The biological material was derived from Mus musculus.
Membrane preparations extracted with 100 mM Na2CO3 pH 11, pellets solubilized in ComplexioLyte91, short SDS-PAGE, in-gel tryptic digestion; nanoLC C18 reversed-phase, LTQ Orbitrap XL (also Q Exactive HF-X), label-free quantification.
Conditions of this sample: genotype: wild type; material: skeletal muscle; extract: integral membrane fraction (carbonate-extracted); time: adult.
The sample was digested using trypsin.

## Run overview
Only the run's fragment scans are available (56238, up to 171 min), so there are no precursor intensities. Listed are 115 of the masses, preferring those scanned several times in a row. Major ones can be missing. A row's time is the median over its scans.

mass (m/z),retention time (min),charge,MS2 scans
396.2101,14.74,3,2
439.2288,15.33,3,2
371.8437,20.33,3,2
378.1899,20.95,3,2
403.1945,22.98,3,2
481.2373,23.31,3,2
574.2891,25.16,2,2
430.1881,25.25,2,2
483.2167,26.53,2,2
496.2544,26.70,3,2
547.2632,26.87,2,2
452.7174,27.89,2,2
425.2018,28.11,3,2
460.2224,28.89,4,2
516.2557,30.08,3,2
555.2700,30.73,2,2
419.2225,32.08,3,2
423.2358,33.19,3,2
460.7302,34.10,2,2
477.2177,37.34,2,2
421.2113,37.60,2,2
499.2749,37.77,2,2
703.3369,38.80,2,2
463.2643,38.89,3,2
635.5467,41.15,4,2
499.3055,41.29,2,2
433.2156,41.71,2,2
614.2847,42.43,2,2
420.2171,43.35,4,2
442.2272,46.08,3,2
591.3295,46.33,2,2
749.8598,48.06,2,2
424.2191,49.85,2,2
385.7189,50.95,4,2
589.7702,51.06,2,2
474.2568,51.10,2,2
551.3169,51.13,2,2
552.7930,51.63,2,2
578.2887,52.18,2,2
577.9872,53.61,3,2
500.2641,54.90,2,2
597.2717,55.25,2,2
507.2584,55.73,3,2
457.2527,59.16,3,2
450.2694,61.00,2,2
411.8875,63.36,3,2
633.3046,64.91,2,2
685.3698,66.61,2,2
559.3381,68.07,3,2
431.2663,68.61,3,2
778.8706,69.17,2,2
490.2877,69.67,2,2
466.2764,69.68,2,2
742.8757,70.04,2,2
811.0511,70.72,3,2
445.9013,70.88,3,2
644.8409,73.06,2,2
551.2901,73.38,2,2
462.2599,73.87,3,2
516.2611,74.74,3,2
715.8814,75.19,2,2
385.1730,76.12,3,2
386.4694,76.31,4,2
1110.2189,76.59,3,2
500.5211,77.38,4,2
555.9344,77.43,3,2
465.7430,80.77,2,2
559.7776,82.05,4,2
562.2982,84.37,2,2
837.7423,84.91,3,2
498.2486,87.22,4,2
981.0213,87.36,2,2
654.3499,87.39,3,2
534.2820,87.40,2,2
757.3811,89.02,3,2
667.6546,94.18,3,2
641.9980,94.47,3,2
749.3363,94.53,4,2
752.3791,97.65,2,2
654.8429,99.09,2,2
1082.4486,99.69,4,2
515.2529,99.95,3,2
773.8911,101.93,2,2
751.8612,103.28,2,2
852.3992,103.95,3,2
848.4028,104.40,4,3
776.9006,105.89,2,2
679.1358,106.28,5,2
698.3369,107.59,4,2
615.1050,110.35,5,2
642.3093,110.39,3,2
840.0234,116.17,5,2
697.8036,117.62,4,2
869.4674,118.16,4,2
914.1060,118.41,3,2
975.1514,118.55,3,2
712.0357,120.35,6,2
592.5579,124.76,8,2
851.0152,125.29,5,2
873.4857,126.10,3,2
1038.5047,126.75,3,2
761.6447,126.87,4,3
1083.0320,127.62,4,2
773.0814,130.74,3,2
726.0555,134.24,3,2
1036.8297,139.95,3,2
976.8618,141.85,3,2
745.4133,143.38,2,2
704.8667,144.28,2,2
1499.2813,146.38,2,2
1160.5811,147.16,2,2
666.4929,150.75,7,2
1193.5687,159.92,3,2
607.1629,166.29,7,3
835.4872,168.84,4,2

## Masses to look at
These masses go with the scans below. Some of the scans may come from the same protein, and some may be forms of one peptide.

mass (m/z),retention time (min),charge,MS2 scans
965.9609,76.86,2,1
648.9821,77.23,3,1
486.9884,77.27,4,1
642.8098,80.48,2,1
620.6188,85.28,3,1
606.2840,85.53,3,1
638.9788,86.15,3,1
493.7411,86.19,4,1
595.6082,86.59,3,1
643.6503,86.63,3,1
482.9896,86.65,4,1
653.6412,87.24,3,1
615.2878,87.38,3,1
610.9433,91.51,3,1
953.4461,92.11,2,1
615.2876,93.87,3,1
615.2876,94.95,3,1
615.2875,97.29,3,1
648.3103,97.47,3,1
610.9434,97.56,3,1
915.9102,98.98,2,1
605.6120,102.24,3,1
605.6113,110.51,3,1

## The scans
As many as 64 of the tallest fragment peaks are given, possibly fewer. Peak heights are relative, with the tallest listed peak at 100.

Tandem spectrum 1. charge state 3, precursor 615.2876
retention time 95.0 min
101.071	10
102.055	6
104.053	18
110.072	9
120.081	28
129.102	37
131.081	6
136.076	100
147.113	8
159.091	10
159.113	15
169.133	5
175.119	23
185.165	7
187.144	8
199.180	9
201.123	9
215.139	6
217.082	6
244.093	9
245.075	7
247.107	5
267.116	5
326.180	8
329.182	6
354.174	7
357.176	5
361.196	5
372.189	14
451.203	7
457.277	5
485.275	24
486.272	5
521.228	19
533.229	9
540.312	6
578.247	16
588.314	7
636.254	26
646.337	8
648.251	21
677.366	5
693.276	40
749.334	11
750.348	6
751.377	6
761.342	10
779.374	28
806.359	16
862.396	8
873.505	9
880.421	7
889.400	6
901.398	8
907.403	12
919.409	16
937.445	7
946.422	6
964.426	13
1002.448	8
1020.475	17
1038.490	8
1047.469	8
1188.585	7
Likeliest peptide: KGADIMYTGTLD[+57.0215]C[+57.0215]WR
Est. probability: 0.75
Protein: ADP/ATP translocase 1 (Slc25a4, P48962), if the peptide is right
Fragment annotation:
104.053,imm M
120.081,b3-H2O++
136.076,imm Y
159.091,imm W
175.119,y1
187.144,int. TL-CO
215.139,int. TL
244.093,int. GAD
354.174,b4-H2O
357.176,int. GADI
361.196,y2
372.189,b4
457.277,a5
485.275,b5
521.228,y3
693.276,y4
751.377,a7
779.374,b7
806.359,y5
880.421,b8
889.400,y6-H2O
907.403,y6
937.445,b9
946.422,y7-H2O
964.426,y7
1020.475,b10-H2O
1038.490,b10
1047.469,y8-H2O

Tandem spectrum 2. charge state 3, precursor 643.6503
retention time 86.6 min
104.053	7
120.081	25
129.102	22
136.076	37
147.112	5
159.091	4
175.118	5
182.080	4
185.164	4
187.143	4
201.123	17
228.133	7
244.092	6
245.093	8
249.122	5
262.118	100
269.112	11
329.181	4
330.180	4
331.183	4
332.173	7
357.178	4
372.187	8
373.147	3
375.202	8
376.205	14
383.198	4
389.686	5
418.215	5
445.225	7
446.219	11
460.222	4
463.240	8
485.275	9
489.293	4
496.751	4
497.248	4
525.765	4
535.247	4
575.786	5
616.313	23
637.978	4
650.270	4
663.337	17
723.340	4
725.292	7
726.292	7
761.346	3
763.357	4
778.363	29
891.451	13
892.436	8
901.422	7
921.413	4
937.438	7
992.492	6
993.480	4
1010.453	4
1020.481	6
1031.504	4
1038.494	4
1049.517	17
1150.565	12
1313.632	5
Likeliest peptide: KGADIMYTGTLDC[+71.0371]WRK
Est. probability: 0.90
Protein: ADP/ATP translocase 1 (Slc25a4, P48962)
Fragment annotation:
104.053,imm M
120.081,b3-H2O++
129.102,y1-H2O
136.076,imm Y
147.112,y1
159.091,imm W
244.092,int. GAD
332.173,y4++
357.178,int. GADI
372.187,b4
389.686,y5++
460.222,b9-H2O++
485.275,b5
489.293,y3
496.751,y7++
575.786,y9++
616.313,b6
637.978,precursor-NH3+++
663.337,y4
761.346,y5-NH3
778.363,y5
891.451,y6
937.438,b9
992.492,y7
1020.481,b10-H2O
1031.504,y8-H2O
1038.494,b10
1049.517,y8
1150.565,y9
1313.632,y10

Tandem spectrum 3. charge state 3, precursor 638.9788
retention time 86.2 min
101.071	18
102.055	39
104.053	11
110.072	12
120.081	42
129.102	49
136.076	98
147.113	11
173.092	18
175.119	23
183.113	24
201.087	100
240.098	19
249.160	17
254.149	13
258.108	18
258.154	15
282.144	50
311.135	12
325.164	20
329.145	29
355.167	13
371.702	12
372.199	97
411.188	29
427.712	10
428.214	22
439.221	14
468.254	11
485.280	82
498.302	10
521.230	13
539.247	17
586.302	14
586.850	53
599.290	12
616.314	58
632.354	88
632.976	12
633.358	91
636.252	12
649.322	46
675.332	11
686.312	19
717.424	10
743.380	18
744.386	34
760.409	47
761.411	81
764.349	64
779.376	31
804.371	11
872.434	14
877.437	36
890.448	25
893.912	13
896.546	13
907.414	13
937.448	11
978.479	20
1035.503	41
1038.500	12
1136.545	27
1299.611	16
Compared with scan 2, this peptide measures about 14.01 Da lighter. Recurring here: that scan's b6, b9, b10 and y1. Shifted by that mass, divided by the ion's charge: that scan's y4 to 649.322, y4++ to 325.164, y5 to 764.349, y6 to 877.437, y7 to 978.479.
Likeliest peptide: KGADIMYTGTLDC[+57.0215]WRK
Est. probability: 0.99
Protein: ADP/ATP translocase 1 (Slc25a4, P48962)
Fragment annotation:
104.053,imm M
120.081,b3-H2O++
129.102,y1-H2O
136.076,imm Y
147.113,y1
325.164,y4++
355.167,b4-NH3
439.221,y6++
599.290,b6-NH3
616.314,b6
632.976,precursor-H2O+++
649.322,y4
764.349,y5
779.376,b7
877.437,y6
893.912,y15++
937.448,b9
978.479,y7
1035.503,y8
1038.500,b10
1136.545,y9
1299.611,y10

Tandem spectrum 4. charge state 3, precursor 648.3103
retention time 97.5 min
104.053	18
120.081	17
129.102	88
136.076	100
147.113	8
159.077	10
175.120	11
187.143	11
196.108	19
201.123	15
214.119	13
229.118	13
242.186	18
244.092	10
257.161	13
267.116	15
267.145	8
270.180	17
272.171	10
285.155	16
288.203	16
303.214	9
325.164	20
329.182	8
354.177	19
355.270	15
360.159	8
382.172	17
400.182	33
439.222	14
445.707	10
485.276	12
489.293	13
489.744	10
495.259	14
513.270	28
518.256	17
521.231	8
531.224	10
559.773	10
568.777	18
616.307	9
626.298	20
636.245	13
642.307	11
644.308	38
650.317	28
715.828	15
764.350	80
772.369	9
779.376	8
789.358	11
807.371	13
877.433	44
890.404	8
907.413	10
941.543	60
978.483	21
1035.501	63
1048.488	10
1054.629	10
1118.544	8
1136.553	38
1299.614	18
Relative to scan 3, the neutral mass is about 27.99 Da heavier. Recurring here: that scan's y4++, y5, y6, y6++, y7, y8, y9 and y10. Shifted by that mass: that scan's b6 to 644.308, b7 to 807.371.
Likeliest peptide: [+27.9949]-KGADIMYTGTLDC[+57.0215]WRK
Est. probability: 0.90
Protein: ADP/ATP translocase 1 (Slc25a4, P48962)
Fragment annotation:
104.053,imm M
129.102,a1
136.076,imm Y
147.113,y1
159.077,int. TG
196.108,b2-H2O
201.123,int. DI-CO
214.119,b2
229.118,int. DI
244.092,int. GAD
257.161,a3
267.145,b3-H2O
285.155,b3
303.214,y2
325.164,y4++
360.159,int. DIM
382.172,b4-H2O
400.182,b4
439.222,y6++
445.707,b8-H2O++
489.293,y3
489.744,y7++
495.259,b5-H2O
513.270,b5
518.256,y8++
559.773,y9-H2O++
568.777,y9++
616.307,a6
626.298,b6-H2O
642.307,precursor-H2O+++
644.308,b6
650.317,y10++
715.828,y11++
764.350,y5
772.369,y12++
779.376,a7
789.358,b7-H2O
807.371,b7
877.433,y6
890.404,b8-H2O
978.483,y7
1035.501,y8
1048.488,b10-H2O
1118.544,y9-H2O
1136.553,y9
1299.614,y10

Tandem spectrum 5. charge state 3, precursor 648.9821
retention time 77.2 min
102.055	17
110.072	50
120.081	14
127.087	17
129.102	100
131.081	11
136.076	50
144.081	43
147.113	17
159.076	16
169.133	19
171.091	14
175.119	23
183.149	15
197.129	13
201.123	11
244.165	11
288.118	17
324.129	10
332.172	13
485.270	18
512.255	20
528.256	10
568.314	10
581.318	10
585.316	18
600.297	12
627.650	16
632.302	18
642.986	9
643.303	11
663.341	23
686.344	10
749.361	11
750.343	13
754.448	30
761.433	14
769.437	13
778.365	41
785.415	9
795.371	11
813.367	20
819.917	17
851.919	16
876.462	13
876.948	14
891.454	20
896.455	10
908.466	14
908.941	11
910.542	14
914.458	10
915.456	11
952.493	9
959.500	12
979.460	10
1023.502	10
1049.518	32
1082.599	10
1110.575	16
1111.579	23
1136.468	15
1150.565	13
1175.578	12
Against scan 2, the neutral mass is about 16.00 Da heavier. The peaks in common include scan 2's b5, y1, y4, y4++, y5, y6, y8 and y9. Shifted by that mass: scan 2's b6 to 632.302.
Likeliest peptide: KGADIM[+15.9949]YTGTLDC[+71.0371]WRK
Est. probability: 0.70
Protein: ADP/ATP translocase 1 (Slc25a4, P48962), if the peptide is right
Fragment annotation:
120.081,b3-H2O++
129.102,y1-H2O
136.076,imm Y
147.113,y1
332.172,y4++
485.270,b5
627.650,precursor-CH4SO+++
632.302,b6
643.303,precursor-NH3+++
663.341,y4
778.365,y5
795.371,b7
891.454,y6
1049.518,y8
1150.565,y9

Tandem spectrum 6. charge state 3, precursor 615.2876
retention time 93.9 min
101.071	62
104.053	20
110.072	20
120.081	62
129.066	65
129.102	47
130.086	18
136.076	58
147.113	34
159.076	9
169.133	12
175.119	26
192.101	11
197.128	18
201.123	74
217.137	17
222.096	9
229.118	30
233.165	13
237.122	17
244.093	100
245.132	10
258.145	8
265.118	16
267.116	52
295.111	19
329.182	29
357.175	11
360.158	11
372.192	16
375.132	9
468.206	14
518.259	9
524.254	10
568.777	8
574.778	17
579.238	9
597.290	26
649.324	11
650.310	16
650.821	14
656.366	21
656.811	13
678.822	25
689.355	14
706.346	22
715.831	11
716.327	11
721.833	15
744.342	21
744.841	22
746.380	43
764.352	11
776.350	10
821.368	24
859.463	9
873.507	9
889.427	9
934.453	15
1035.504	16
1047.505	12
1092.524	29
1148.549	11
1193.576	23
Likeliest peptide: GADIMYTGTLD[+57.0215]C[+57.0215]WRK
Est. probability: 0.70
Protein: ADP/ATP translocase 1 (Slc25a4, P48962), if the peptide is right
Fragment annotation:
101.071,a2
104.053,imm M
129.066,b2
129.102,y1-H2O
130.086,y1-NH3
136.076,imm Y
147.113,y1
244.093,b3
329.182,a4
357.175,b4
360.158,int. DIM
518.259,y7++
597.290,y9++
649.324,y4
678.822,y10++
744.342,y11++
744.841,y11++ iso1
821.368,y5
934.453,y6
1035.504,y7
1092.524,y8
1193.576,y9

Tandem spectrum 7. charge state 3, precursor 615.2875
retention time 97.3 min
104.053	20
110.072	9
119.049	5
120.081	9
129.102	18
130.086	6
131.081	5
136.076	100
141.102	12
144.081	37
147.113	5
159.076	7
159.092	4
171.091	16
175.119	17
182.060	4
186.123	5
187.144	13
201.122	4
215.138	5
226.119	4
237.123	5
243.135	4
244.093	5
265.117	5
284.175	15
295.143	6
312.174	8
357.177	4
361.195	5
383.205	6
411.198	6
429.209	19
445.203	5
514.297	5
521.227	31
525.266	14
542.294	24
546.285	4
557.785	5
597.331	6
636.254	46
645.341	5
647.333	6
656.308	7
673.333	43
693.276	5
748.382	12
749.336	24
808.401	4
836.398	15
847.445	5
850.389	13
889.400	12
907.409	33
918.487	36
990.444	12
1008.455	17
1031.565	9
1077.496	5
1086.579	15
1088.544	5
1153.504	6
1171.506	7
Likeliest peptide: K[+57.0215]GADIMYTGTLDC[+57.0215]WR
Est. probability: 0.35
Also possible: [+57.0215]-KGADIMYTGTLDC[+57.0215]WR 0.30; KGAD[+57.0215]IMYTGTLDC[+57.0215]WR 0.10
Too few site-determining ions to place the modification firmly.
Protein: ADP/ATP translocase 1 (Slc25a4, P48962), if the peptide is right
Fragment annotation (first sequence):
104.053,imm M
131.081,int. TG-CO
136.076,imm Y
159.076,int. TG
159.092,imm W
175.119,y1
187.144,int. TL-CO
215.138,int. TL
226.119,b2-NH3
237.123,int. YT-CO
244.093,int. GAD
265.117,int. YT
357.177,int. GADI
361.195,y2
411.198,b4-H2O
429.209,b4
445.203,y7-H2O++
514.297,a5
521.227,y3
525.266,b5-NH3
542.294,b5
636.254,y4
645.341,a6
656.308,b6-NH3
673.333,b6
749.336,y5
808.401,a7
836.398,b7
850.389,y6
889.400,y7-H2O
907.409,y7
990.444,y8-H2O
1008.455,y8
1077.496,b10-H2O
1153.504,y9-H2O
1171.506,y9

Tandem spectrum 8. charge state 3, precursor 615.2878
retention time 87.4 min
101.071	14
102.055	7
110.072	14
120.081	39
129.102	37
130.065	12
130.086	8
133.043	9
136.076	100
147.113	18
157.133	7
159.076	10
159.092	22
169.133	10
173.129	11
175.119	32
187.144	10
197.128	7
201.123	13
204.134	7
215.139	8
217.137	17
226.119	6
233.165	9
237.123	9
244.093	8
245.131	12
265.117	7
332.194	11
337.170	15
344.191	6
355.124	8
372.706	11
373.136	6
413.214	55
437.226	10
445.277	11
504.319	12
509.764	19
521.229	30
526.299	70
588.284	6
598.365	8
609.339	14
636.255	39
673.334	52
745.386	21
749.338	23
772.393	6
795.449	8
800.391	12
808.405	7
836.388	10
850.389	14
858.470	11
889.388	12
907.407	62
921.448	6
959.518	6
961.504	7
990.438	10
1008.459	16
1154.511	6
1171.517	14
Likeliest peptide: KGADIM[+57.0215]YTGTLDC[+57.0215]WR
Est. probability: 0.30
Also possible: KGAD[+57.0215]IMYTGTLDC[+57.0215]WR 0.20; K[+57.0215]GADIMYTGTLDC[+57.0215]WR 0.15
Too few site-determining ions to place the modification firmly.
Protein: ADP/ATP translocase 1 (Slc25a4, P48962), if the peptide is right
Fragment annotation (first sequence):
120.081,b3-H2O++
133.043,imm C(cam)
136.076,imm Y
159.076,int. TG
159.092,imm W
175.119,y1
187.144,int. TL-CO
197.128,int. TL-H2O
215.139,int. TL
237.123,int. YT-CO
244.093,int. GAD
265.117,int. YT
337.170,b6++
521.229,y3
636.255,y4
673.334,b6
749.338,y5
808.405,a7
836.388,b7
850.389,y6
889.388,y7-H2O
907.407,y7
990.438,y8-H2O
1008.459,y8
1171.517,y9

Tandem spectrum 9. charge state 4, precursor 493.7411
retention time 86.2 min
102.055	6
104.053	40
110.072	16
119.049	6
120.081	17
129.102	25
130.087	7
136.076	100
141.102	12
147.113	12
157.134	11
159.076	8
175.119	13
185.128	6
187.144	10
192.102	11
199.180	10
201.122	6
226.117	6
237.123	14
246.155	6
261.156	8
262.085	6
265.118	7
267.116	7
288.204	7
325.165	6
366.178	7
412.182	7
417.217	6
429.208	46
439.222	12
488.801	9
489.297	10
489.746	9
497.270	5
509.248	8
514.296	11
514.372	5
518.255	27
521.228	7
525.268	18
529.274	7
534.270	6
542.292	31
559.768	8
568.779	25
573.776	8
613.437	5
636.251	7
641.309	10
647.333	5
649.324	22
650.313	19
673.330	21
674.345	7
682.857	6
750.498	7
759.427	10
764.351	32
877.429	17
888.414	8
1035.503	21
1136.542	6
Likeliest peptide: [+57.0215]-KGADIMYTGTLDC[+57.0215]WRK
Est. probability: 0.40
Also possible: K[+57.0215]GADIMYTGTLDC[+57.0215]WRK 0.25; KGAD[+57.0215]IMYTGTLDC[+57.0215]WRK 0.05
Too few site-determining ions to place the modification firmly.
Protein: ADP/ATP translocase 1 (Slc25a4, P48962), if the peptide is right
Fragment annotation (first sequence):
104.053,imm M
129.102,y1-H2O
130.087,y1-NH3
136.076,imm Y
147.113,y1
159.076,int. TG
226.117,b2-NH3
237.123,int. YT-CO
265.118,int. YT
325.165,y4++
412.182,b4-NH3
429.208,b4
439.222,y6++
489.297,y3
489.746,y7++
509.248,y8-H2O++
514.296,a5
518.255,y8++
525.268,b5-NH3
542.292,b5
559.768,y9-H2O++
568.779,y9++
641.309,y10-H2O++
649.324,y4
650.313,y10++
673.330,b6
764.351,y5
877.429,y6
1035.503,y8
1136.542,y9

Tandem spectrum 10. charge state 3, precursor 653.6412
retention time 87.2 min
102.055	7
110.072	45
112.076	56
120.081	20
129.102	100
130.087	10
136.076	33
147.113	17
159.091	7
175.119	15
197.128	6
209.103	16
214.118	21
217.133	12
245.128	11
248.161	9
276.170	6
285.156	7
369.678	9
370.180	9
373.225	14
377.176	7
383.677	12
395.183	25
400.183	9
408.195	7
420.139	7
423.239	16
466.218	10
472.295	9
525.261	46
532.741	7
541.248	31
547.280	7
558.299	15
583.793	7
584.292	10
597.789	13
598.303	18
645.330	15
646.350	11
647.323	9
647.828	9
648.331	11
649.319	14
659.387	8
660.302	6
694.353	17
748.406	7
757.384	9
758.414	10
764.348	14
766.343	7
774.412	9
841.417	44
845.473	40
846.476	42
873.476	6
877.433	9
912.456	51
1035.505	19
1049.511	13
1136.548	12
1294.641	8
Relative to scan 4, the neutral mass is about 15.99 Da heavier. Recurring here: scan 4's b2, b3, b4, y1, y5, y6, y8 and y9. Shifted by that mass: scan 4's b6 to 660.302.
Likeliest peptide: K[+27.9949]GADIM[+15.9949]YTGTLDC[+57.0215]WRK
Est. probability: 0.80
Protein: ADP/ATP translocase 1 (Slc25a4, P48962), if the peptide is right
Fragment annotation:
129.102,a1
130.087,y1-NH3
136.076,imm Y
147.113,y1
159.091,imm W
214.118,b2
285.156,b3
400.183,b4
532.741,b10-H2O++
649.319,y4
660.302,b6
764.348,y5
877.433,y6
1035.505,y8
1136.548,y9

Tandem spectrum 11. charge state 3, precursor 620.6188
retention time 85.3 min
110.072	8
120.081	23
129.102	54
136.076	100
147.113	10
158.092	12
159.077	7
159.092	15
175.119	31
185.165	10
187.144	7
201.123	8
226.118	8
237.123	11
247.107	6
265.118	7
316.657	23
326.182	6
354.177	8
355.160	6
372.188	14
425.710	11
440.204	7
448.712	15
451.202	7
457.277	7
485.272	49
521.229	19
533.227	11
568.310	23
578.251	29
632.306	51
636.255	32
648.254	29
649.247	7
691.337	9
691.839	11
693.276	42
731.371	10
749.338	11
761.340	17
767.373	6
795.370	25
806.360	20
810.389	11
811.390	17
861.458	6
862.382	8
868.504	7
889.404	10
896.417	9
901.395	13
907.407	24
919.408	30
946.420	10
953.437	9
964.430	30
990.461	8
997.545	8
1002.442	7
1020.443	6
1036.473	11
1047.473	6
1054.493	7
Likeliest peptide: KGADIM[+15.9949]YTGTLD[+57.0215]C[+57.0215]WR
Est. probability: 0.75
Protein: ADP/ATP translocase 1 (Slc25a4, P48962), if the peptide is right
Fragment annotation:
120.081,b3-H2O++
136.076,imm Y
158.092,y1-NH3
159.077,int. TG
159.092,imm W
175.119,y1
237.123,int. YT-CO
247.107,int. YT-H2O
265.118,int. YT
316.657,b6++
354.177,b4-H2O
355.160,b4-NH3
372.188,b4
440.204,b8-NH3++
448.712,b8++
457.277,a5
485.272,b5
521.229,y3
568.310,b6-CH4SO
632.306,b6
693.276,y4
731.371,b7-CH4SO
767.373,a7
795.370,b7
806.360,y5
889.404,y6-H2O
896.417,b8
907.407,y6
946.420,y7-H2O
953.437,b9
964.430,y7
1036.473,b10-H2O
1047.473,y8-H2O
1054.493,b10

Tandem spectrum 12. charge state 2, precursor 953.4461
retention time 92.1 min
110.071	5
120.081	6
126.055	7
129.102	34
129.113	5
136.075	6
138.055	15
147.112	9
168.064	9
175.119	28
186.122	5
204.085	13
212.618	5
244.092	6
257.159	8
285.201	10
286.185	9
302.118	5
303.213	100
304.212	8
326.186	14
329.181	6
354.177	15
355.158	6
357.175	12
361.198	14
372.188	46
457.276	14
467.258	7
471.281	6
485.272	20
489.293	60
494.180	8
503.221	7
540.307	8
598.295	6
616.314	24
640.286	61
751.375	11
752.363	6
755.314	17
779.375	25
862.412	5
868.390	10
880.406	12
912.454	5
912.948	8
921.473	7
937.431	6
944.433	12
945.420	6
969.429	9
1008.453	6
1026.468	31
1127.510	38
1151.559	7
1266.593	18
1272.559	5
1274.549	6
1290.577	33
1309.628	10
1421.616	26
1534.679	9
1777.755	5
Relative to scan 3, the neutral mass is about 9.04 Da lighter. Shared peaks include that scan's b6, b7, b9 and y1. Shifted by that mass: scan 3's y4 to 640.286, y5 to 755.314, y6 to 868.390, y7 to 969.429, y8 to 1026.468.
Likeliest peptide: KGADIMYTGTLDC[+47.9847]WRK
Est. probability: 0.90
Protein: ADP/ATP translocase 1 (Slc25a4, P48962)
Fragment annotation:
129.102,y1-H2O
129.113,imm R
136.075,imm Y
147.112,y1
186.122,b2
244.092,int. GAD
257.159,b3
285.201,y2-H2O
286.185,y2-NH3
303.213,y2
354.177,b4-H2O
355.158,b4-NH3
357.175,int. GADI
372.188,b4
457.276,a5
467.258,b5-H2O
471.281,y3-H2O
485.272,b5
489.293,y3
494.180,int. C[+47.9847]WR
598.295,b6-H2O
616.314,b6
640.286,y4
751.375,a7
755.314,y5
779.375,b7
862.412,b8-H2O
868.390,y6
880.406,b8
937.431,b9
944.433,precursor-H2O++
969.429,y7
1008.453,y8-H2O
1026.468,y8
1127.510,y9
1151.559,b11
1266.593,b12
1272.559,y10-H2O
1290.577,y10
1421.616,y11
1534.679,y12
1777.755,y15

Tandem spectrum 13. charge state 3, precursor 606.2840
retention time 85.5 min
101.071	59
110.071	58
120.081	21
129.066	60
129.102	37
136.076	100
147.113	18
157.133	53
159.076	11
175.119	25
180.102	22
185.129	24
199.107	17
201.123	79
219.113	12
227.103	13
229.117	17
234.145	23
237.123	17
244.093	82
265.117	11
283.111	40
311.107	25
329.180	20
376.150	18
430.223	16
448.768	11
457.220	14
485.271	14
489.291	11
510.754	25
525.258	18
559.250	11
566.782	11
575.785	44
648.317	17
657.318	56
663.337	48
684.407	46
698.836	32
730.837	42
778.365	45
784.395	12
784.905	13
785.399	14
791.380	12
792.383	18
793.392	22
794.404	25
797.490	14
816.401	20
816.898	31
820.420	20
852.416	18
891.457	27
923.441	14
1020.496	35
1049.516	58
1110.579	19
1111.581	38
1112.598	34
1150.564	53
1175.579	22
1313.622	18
Compared with scan 2, this peptide measures about 112.10 Da lighter. The peaks in common include that scan's y3, y4, y5, y6, y8, y9, y9++ and y10.
Likeliest peptide: GADIM[+15.9949]YTGTLDC[+71.0371]WRK
Est. probability: 0.90
Protein: ADP/ATP translocase 1 (Slc25a4, P48962)
Fragment annotation:
101.071,a2
129.066,b2
129.102,y1-H2O
136.076,imm Y
147.113,y1
159.076,int. TG
201.123,int. DI-CO
229.117,int. DI
237.123,int. YT-CO
244.093,b3
265.117,int. YT
283.111,int. M[+15.9949]Y-CO
311.107,int. M[+15.9949]Y
376.150,int. DIM[+15.9949]
489.291,y3
525.258,y8++
566.782,y9-H2O++
575.785,y9++
648.317,y10-H2O++
657.318,y10++
663.337,y4
698.836,y11-CH4SO++
730.837,y11++
778.365,y5
891.457,y6
1049.516,y8
1150.564,y9
1313.622,y10

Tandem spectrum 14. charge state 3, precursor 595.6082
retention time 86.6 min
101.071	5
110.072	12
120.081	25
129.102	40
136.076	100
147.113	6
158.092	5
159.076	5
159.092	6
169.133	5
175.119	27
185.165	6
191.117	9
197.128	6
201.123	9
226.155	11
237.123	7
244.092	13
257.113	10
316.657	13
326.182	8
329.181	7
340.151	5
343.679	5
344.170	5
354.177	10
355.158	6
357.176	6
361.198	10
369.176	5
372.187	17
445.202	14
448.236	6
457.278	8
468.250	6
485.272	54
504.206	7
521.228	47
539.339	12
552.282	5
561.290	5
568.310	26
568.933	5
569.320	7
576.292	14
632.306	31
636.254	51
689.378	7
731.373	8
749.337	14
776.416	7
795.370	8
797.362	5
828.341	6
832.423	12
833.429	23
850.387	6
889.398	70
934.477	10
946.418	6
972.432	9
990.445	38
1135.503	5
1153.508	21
Likeliest peptide: KGADIM[+15.9949]YTGT[-18.0106]LDC[+57.0215]WR
Est. probability: 0.65
Protein: ADP/ATP translocase 1 (Slc25a4, P48962), if the peptide is right
Fragment annotation:
120.081,b3-H2O++
136.076,imm Y
158.092,y1-NH3
159.076,int. TG
159.092,imm W
169.133,int. T[-18.0106]L-CO
175.119,y1
197.128,int. T[-18.0106]L
244.092,int. GAD
316.657,b6++
344.170,y2-NH3
354.177,b4-H2O
355.158,b4-NH3
357.176,int. GADI
361.198,y2
369.176,int. GT[-18.0106]LD
372.187,b4
445.202,y7++
457.278,a5
468.250,b5-NH3
485.272,b5
504.206,y3-NH3
521.228,y3
568.310,b6-CH4SO
632.306,b6
636.254,y4
731.373,b7-CH4SO
749.337,y5
795.370,b7
832.423,b8-CH4SO
889.398,y7
972.432,y8-H2O
990.445,y8
1135.503,y9-H2O
1153.508,y9

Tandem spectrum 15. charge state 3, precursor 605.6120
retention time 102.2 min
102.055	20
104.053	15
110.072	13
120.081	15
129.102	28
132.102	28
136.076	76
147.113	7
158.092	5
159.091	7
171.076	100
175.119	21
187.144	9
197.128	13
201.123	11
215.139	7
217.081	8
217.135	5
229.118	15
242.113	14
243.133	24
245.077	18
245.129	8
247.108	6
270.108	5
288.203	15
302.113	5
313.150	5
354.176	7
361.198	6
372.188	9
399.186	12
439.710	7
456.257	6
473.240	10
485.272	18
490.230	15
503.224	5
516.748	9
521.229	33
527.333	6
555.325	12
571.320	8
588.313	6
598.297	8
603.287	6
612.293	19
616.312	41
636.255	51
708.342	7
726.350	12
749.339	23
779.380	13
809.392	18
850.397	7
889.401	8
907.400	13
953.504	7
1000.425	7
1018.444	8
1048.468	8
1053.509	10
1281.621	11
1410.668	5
Against scan 4, this peptide measures about 128.09 Da lighter. Moved by the same mass: scan 4's y2 to 175.119 (y1 here), y3 to 361.198 (y2 here), y5 to 636.255 (y4 here), y6 to 749.339 (y5 here), y8 to 907.400 (y7 here).
Likeliest peptide: KGADIMYT[+27.9949]GTLDC[+57.0215]WR
Est. probability: 0.90
Protein: ADP/ATP translocase 1 (Slc25a4, P48962)
Fragment annotation:
104.053,imm M
136.076,imm Y
158.092,y1-NH3
159.091,imm W
175.119,y1
354.176,b4-H2O
361.198,y2
372.188,b4
485.272,b5
521.229,y3
588.313,a6
598.297,b6-H2O
616.312,b6
636.255,y4
749.339,y5
779.380,b7
889.401,y7-H2O
907.400,y7
1018.444,y8-H2O
1048.468,b10-H2O

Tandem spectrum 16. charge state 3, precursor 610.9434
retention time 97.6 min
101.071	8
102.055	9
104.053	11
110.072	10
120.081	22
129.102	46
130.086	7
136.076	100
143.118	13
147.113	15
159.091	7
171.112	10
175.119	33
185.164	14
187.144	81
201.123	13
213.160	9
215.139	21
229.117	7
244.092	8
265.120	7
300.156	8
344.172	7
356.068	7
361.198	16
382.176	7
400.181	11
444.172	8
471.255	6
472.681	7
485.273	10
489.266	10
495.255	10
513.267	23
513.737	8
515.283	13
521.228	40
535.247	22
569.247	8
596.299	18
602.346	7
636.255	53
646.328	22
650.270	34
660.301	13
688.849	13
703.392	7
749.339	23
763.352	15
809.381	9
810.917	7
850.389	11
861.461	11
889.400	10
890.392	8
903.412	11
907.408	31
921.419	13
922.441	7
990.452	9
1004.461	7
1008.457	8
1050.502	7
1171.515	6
Compared with scan 15, this peptide measures about 15.99 Da heavier. Recurring here: scan 15's y1, y2, y3, y4, y5 and y7.
Likeliest peptide: [+27.9949]-KGADIM[+15.9949]YTGTLDC[+57.0215]WR
Est. probability: 0.60
Protein: ADP/ATP translocase 1 (Slc25a4, P48962), if the peptide is right
Fragment annotation:
104.053,imm M
129.102,a1
136.076,imm Y
159.091,imm W
175.119,y1
187.144,int. TL-CO
201.123,int. DI-CO
215.139,int. TL
229.117,int. DI
244.092,int. GAD
265.120,int. YT
300.156,int. ADI
344.172,y2-NH3
361.198,y2
382.176,b4-H2O
400.181,b4
485.273,a5
495.255,b5-H2O
513.267,b5
521.228,y3
596.299,b6-CH4SO
636.255,y4
660.301,b6
749.339,y5
850.389,y6
889.400,y7-H2O
907.408,y7
990.452,y8-H2O
1008.457,y8
1171.515,y9

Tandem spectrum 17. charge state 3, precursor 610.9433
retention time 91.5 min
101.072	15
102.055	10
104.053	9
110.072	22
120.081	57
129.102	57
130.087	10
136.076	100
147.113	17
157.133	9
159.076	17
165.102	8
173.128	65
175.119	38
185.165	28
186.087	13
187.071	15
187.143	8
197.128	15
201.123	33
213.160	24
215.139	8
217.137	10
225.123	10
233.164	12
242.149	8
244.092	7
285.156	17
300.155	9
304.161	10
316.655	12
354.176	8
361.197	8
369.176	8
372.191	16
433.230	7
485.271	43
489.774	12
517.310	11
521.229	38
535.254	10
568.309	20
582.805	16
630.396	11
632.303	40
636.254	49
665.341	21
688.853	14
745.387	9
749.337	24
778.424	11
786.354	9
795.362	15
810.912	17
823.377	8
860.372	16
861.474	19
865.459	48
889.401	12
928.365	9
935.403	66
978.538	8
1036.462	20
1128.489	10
Relative to scan 15, this peptide measures about 15.99 Da heavier. The peaks in common include that scan's b4, b5, y1, y2, y3, y4 and y5. Shifted by that mass: that scan's b6 to 632.303, b7 to 795.362.
Likeliest peptide: KGADIM[+15.9949]YTGT[+27.9949]LDC[+57.0215]WR
Est. probability: 0.85
Protein: ADP/ATP translocase 1 (Slc25a4, P48962)
Fragment annotation:
104.053,imm M
120.081,b3-H2O++
136.076,imm Y
159.076,int. TG
175.119,y1
187.071,int. AD
244.092,int. GAD
300.155,int. ADI
316.655,b6++
354.176,b4-H2O
361.197,y2
372.191,b4
485.271,b5
521.229,y3
568.309,b6-CH4SO
632.303,b6
636.254,y4
749.337,y5
795.362,b7
860.372,y6-H2O
935.403,y7
1036.462,y8

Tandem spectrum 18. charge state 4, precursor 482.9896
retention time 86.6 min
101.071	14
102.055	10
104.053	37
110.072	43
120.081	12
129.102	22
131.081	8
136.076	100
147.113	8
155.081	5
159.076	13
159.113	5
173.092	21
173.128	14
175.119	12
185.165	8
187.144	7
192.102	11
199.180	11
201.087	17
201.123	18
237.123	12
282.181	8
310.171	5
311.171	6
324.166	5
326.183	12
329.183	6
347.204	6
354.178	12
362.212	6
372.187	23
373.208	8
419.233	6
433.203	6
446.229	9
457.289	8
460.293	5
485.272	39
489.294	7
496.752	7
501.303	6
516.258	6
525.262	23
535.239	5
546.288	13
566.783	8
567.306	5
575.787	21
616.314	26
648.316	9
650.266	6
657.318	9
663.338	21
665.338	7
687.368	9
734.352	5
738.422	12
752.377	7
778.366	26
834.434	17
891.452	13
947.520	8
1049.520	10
The same neutral mass as scan 2, at another charge and at about the same time. Recurring here: that scan's y1, y3, y4, y5, y6, y7++, y8 and y9++.
Likeliest peptide: KGADIMYTGTLDC[+71.0371]WRK
Est. probability: 0.90
Protein: ADP/ATP translocase 1 (Slc25a4, P48962)
Fragment annotation:
104.053,imm M
120.081,b3-H2O++
129.102,y1-H2O
131.081,int. TG-CO
136.076,imm Y
147.113,y1
159.076,int. TG
354.178,b4-H2O
372.187,b4
373.208,int. TGTL
446.229,y6++
485.272,b5
489.294,y3
496.752,y7++
516.258,y8-H2O++
525.262,y8++
566.783,y9-H2O++
575.787,y9++
616.314,b6
648.316,y10-H2O++
657.318,y10++
663.338,y4
778.366,y5
891.452,y6
1049.520,y8

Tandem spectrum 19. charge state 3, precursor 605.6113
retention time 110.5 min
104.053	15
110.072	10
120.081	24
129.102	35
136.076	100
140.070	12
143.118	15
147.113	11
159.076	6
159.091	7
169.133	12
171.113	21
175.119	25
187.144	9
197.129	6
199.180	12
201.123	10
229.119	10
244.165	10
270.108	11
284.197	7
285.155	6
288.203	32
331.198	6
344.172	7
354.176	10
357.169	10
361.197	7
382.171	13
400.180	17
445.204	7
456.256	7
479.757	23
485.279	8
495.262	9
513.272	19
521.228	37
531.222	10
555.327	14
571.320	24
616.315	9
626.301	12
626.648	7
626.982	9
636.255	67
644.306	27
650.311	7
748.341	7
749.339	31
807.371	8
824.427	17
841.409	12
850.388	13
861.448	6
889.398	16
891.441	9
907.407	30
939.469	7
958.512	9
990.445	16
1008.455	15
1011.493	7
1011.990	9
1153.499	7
Same precursor as scan 15, but 8 min later. A modification may sit on another residue here, which would move the fragments between the two sites. Recurring here: scan 15's y1, y2, y3, y4, y5 and y7.
Likeliest peptide: [+27.9949]-KGADIMYTGTLDC[+57.0215]WR
Est. probability: 0.80
Protein: ADP/ATP translocase 1 (Slc25a4, P48962), if the peptide is right
Fragment annotation:
104.053,imm M
129.102,a1
136.076,imm Y
159.076,int. TG
159.091,imm W
175.119,y1
201.123,int. DI-CO
229.119,int. DI
285.155,b3
344.172,y2-NH3
361.197,y2
382.171,b4-H2O
400.180,b4
445.204,y7-H2O++
513.272,b5
521.228,y3
616.315,a6
626.301,b6-H2O
636.255,y4
644.306,b6
749.339,y5
807.371,b7
850.388,y6
889.398,y7-H2O
907.407,y7
990.445,y8-H2O
1008.455,y8
1153.499,y9-H2O

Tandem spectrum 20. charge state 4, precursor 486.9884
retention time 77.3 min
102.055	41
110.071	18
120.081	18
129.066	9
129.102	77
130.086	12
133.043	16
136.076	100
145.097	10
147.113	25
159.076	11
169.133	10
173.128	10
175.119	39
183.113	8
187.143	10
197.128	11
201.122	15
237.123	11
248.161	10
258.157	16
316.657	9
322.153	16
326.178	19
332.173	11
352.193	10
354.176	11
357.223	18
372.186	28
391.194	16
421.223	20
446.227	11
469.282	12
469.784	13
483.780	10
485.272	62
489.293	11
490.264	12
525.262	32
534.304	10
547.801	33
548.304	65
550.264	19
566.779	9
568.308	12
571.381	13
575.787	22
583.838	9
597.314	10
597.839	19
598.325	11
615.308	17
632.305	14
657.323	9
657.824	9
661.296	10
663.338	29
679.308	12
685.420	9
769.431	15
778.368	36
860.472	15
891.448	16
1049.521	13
Relative to scan 18, the neutral mass is about 16.00 Da heavier. Recurring here: that scan's y4, y5, y6, y6++, y8, y8++, y9++ and y10++. Moved by the same mass: that scan's b6 to 632.305.
Likeliest peptide: KGADIM[+15.9949]YTGTLDC[+71.0371]WRK
Est. probability: 0.90
Protein: ADP/ATP translocase 1 (Slc25a4, P48962)
Fragment annotation:
120.081,b3-H2O++
129.102,y1-H2O
130.086,y1-NH3
136.076,imm Y
147.113,y1
316.657,b6++
332.173,y4++
354.176,b4-H2O
372.186,b4
446.227,y6++
485.272,b5
489.293,y3
525.262,y8++
566.779,y9-H2O++
568.308,b6-CH4SO
575.787,y9++
632.305,b6
657.323,y10++
657.824,y10++ iso1
663.338,y4
778.368,y5
891.448,y6
1049.521,y8

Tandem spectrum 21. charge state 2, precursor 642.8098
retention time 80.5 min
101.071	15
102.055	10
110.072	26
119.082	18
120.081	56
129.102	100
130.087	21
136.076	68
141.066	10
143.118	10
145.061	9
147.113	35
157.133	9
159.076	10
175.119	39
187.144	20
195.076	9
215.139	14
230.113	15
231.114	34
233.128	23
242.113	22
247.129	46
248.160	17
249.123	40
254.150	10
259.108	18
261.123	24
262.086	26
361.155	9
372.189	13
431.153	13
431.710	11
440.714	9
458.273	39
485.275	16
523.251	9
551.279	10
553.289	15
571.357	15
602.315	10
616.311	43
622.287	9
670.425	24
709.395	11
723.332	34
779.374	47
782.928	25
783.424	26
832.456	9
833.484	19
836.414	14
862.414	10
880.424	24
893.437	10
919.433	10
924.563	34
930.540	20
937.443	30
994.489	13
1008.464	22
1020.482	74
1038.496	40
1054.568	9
Relative to scan 3, the neutral mass is about 630.31 Da lighter. Recurring here: that scan's b6, b7, b9 and b10. Shifted by that mass: that scan's y6 to 247.129 (y2 here).
Likeliest peptide: KGADIMYTGTLD
Est. probability: 0.99
Protein: ADP/ATP translocase 1 (Slc25a4, P48962)
Fragment annotation:
136.076,imm Y
247.129,y2
372.189,b4
431.710,b8-H2O++
440.714,b8++
485.275,b5
616.311,b6
779.374,b7
862.414,b8-H2O
880.424,b8
919.433,b9-H2O
937.443,b9
1020.482,b10-H2O
1038.496,b10

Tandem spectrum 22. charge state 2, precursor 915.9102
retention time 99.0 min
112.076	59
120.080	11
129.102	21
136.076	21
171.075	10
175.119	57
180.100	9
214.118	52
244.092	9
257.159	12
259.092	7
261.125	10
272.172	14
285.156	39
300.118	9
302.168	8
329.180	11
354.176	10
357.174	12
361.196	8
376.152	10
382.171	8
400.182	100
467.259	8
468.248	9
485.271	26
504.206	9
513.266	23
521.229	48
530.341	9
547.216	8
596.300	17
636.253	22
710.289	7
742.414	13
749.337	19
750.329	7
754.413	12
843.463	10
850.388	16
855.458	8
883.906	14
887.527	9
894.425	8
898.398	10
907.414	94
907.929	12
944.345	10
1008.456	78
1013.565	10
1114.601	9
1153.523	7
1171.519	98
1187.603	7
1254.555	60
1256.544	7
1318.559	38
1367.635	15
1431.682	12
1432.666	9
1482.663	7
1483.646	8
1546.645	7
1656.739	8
Same neutral mass as scan 17, in a different charge state, but 7 min later. A modification may sit on another residue here, which would move the fragments between the two sites. Shared peaks include that scan's y1, y2, y3, y4 and y5.
Likeliest peptide: K[+27.9949]GADIM[+15.9949]YTGTLDC[+57.0215]WR
Est. probability: 0.55
Also possible: [+27.9949]-KGADIM[+15.9949]YTGTLDC[+57.0215]WR 0.30
Too few site-determining ions to place the modification firmly.
Protein: ADP/ATP translocase 1 (Slc25a4, P48962)
Fragment annotation (first sequence):
129.102,a1
136.076,imm Y
175.119,y1
214.118,b2
244.092,int. GAD
257.159,a3
261.125,int. IM[+15.9949]
285.156,b3
357.174,int. GADI
361.196,y2
376.152,int. DIM[+15.9949]
382.171,b4-H2O
400.182,b4
485.271,a5
504.206,y3-NH3
513.266,b5
521.229,y3
596.300,b6-CH4SO
636.253,y4
749.337,y5
850.388,y6
883.906,precursor-CH4SO++
907.414,y7
1008.456,y8
1171.519,y9
1254.555,y10-CH4SO
1318.559,y10
1367.635,y11-CH4SO
1482.663,y12-CH4SO

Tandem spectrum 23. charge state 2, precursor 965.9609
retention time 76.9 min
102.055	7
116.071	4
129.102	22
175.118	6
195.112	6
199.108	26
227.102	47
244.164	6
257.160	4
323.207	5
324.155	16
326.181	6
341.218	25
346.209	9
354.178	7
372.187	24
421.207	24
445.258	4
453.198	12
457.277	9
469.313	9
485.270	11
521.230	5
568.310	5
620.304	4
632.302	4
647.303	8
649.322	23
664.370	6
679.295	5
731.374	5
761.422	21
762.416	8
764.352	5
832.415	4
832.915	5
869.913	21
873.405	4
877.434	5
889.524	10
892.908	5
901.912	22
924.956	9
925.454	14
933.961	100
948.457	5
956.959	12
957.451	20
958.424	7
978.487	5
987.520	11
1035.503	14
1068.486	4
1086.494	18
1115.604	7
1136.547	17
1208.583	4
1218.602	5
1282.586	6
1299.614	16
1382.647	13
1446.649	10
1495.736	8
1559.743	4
Against scan 20, this peptide measures about 14.02 Da lighter. The peaks in common include scan 20's b4, b5 and b6. Moved by the same mass: that scan's y4 to 649.322, y5 to 764.352, y6 to 877.434, y8 to 1035.503.
Likeliest peptide: KGADIM[+15.9949]YTGTLDC[+57.0215]WRK
Est. probability: 0.99
Protein: ADP/ATP translocase 1 (Slc25a4, P48962)
Fragment annotation:
129.102,y1-H2O
257.160,b3
354.178,b4-H2O
372.187,b4
457.277,a5
485.270,b5
568.310,b6-CH4SO
632.302,b6
649.322,y4
731.374,b7-CH4SO
764.352,y5
832.415,b8-CH4SO
869.913,y15-CH4SO++
873.405,y14++
877.434,y6
892.908,b15++
901.912,y15++
933.961,precursor-CH4SO++
956.959,precursor-H2O++
957.451,precursor-NH3++
978.487,y7
1035.503,y8
1136.547,y9
1218.602,b12-CH4SO
1282.586,b12
1299.614,y10
1382.647,y11-CH4SO
1446.649,y11
1495.736,y12-CH4SO
1559.743,y12

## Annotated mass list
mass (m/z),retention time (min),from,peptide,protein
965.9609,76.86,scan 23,KGADIM[+15.9949]YTGTLDC[+57.0215]WRK,Slc25a4
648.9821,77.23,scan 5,KGADIM[+15.9949]YTGTLDC[+71.0371]WRK (uncertain),"Slc25a4, if the peptide is right"
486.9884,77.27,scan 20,KGADIM[+15.9949]YTGTLDC[+71.0371]WRK,Slc25a4
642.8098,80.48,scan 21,KGADIMYTGTLD,Slc25a4
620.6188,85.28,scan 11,KGADIM[+15.9949]YTGTLD[+57.0215]C[+57.0215]WR (uncertain),"Slc25a4, if the peptide is right"
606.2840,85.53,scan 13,GADIM[+15.9949]YTGTLDC[+71.0371]WRK,Slc25a4
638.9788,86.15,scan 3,KGADIMYTGTLDC[+57.0215]WRK,Slc25a4
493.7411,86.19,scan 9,[+57.0215]-KGADIMYTGTLDC[+57.0215]WRK (only a guess),"Slc25a4, if the peptide is right"
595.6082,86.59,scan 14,KGADIM[+15.9949]YTGT[-18.0106]LDC[+57.0215]WR (uncertain),"Slc25a4, if the peptide is right"
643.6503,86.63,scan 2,KGADIMYTGTLDC[+71.0371]WRK,Slc25a4
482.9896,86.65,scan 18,KGADIMYTGTLDC[+71.0371]WRK,Slc25a4
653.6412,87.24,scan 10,K[+27.9949]GADIM[+15.9949]YTGTLDC[+57.0215]WRK (uncertain),"Slc25a4, if the peptide is right"
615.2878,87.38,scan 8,KGADIM[+57.0215]YTGTLDC[+57.0215]WR (only a guess),"Slc25a4, if the peptide is right"
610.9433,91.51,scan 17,KGADIM[+15.9949]YTGT[+27.9949]LDC[+57.0215]WR,Slc25a4
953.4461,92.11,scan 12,KGADIMYTGTLDC[+47.9847]WRK,Slc25a4
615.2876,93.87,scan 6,GADIMYTGTLD[+57.0215]C[+57.0215]WRK (uncertain),"Slc25a4, if the peptide is right"
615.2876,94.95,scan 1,KGADIMYTGTLD[+57.0215]C[+57.0215]WR (uncertain),"Slc25a4, if the peptide is right"
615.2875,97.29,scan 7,K[+57.0215]GADIMYTGTLDC[+57.0215]WR (only a guess),"Slc25a4, if the peptide is right"
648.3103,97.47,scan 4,[+27.9949]-KGADIMYTGTLDC[+57.0215]WRK,Slc25a4
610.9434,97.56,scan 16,[+27.9949]-KGADIM[+15.9949]YTGTLDC[+57.0215]WR (uncertain),"Slc25a4, if the peptide is right"
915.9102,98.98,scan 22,K[+27.9949]GADIM[+15.9949]YTGTLDC[+57.0215]WR (site uncertain),Slc25a4
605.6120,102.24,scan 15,KGADIMYT[+27.9949]GTLDC[+57.0215]WR,Slc25a4
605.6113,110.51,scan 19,[+27.9949]-KGADIMYTGTLDC[+57.0215]WR (uncertain),"Slc25a4, if the peptide is right"

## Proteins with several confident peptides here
- Scans 2, 3, 4, 12, 13, 15, 17, 18, 20, 21, 22 and 23: 4 peptides of ADP/ATP translocase 1 (Slc25a4, P48962). These scans cover residues 245-260 of its 298 residues. Scans 1, 5, 6, 7, 8, 9, 10, 11, 14, 16 and 19 may belong here too.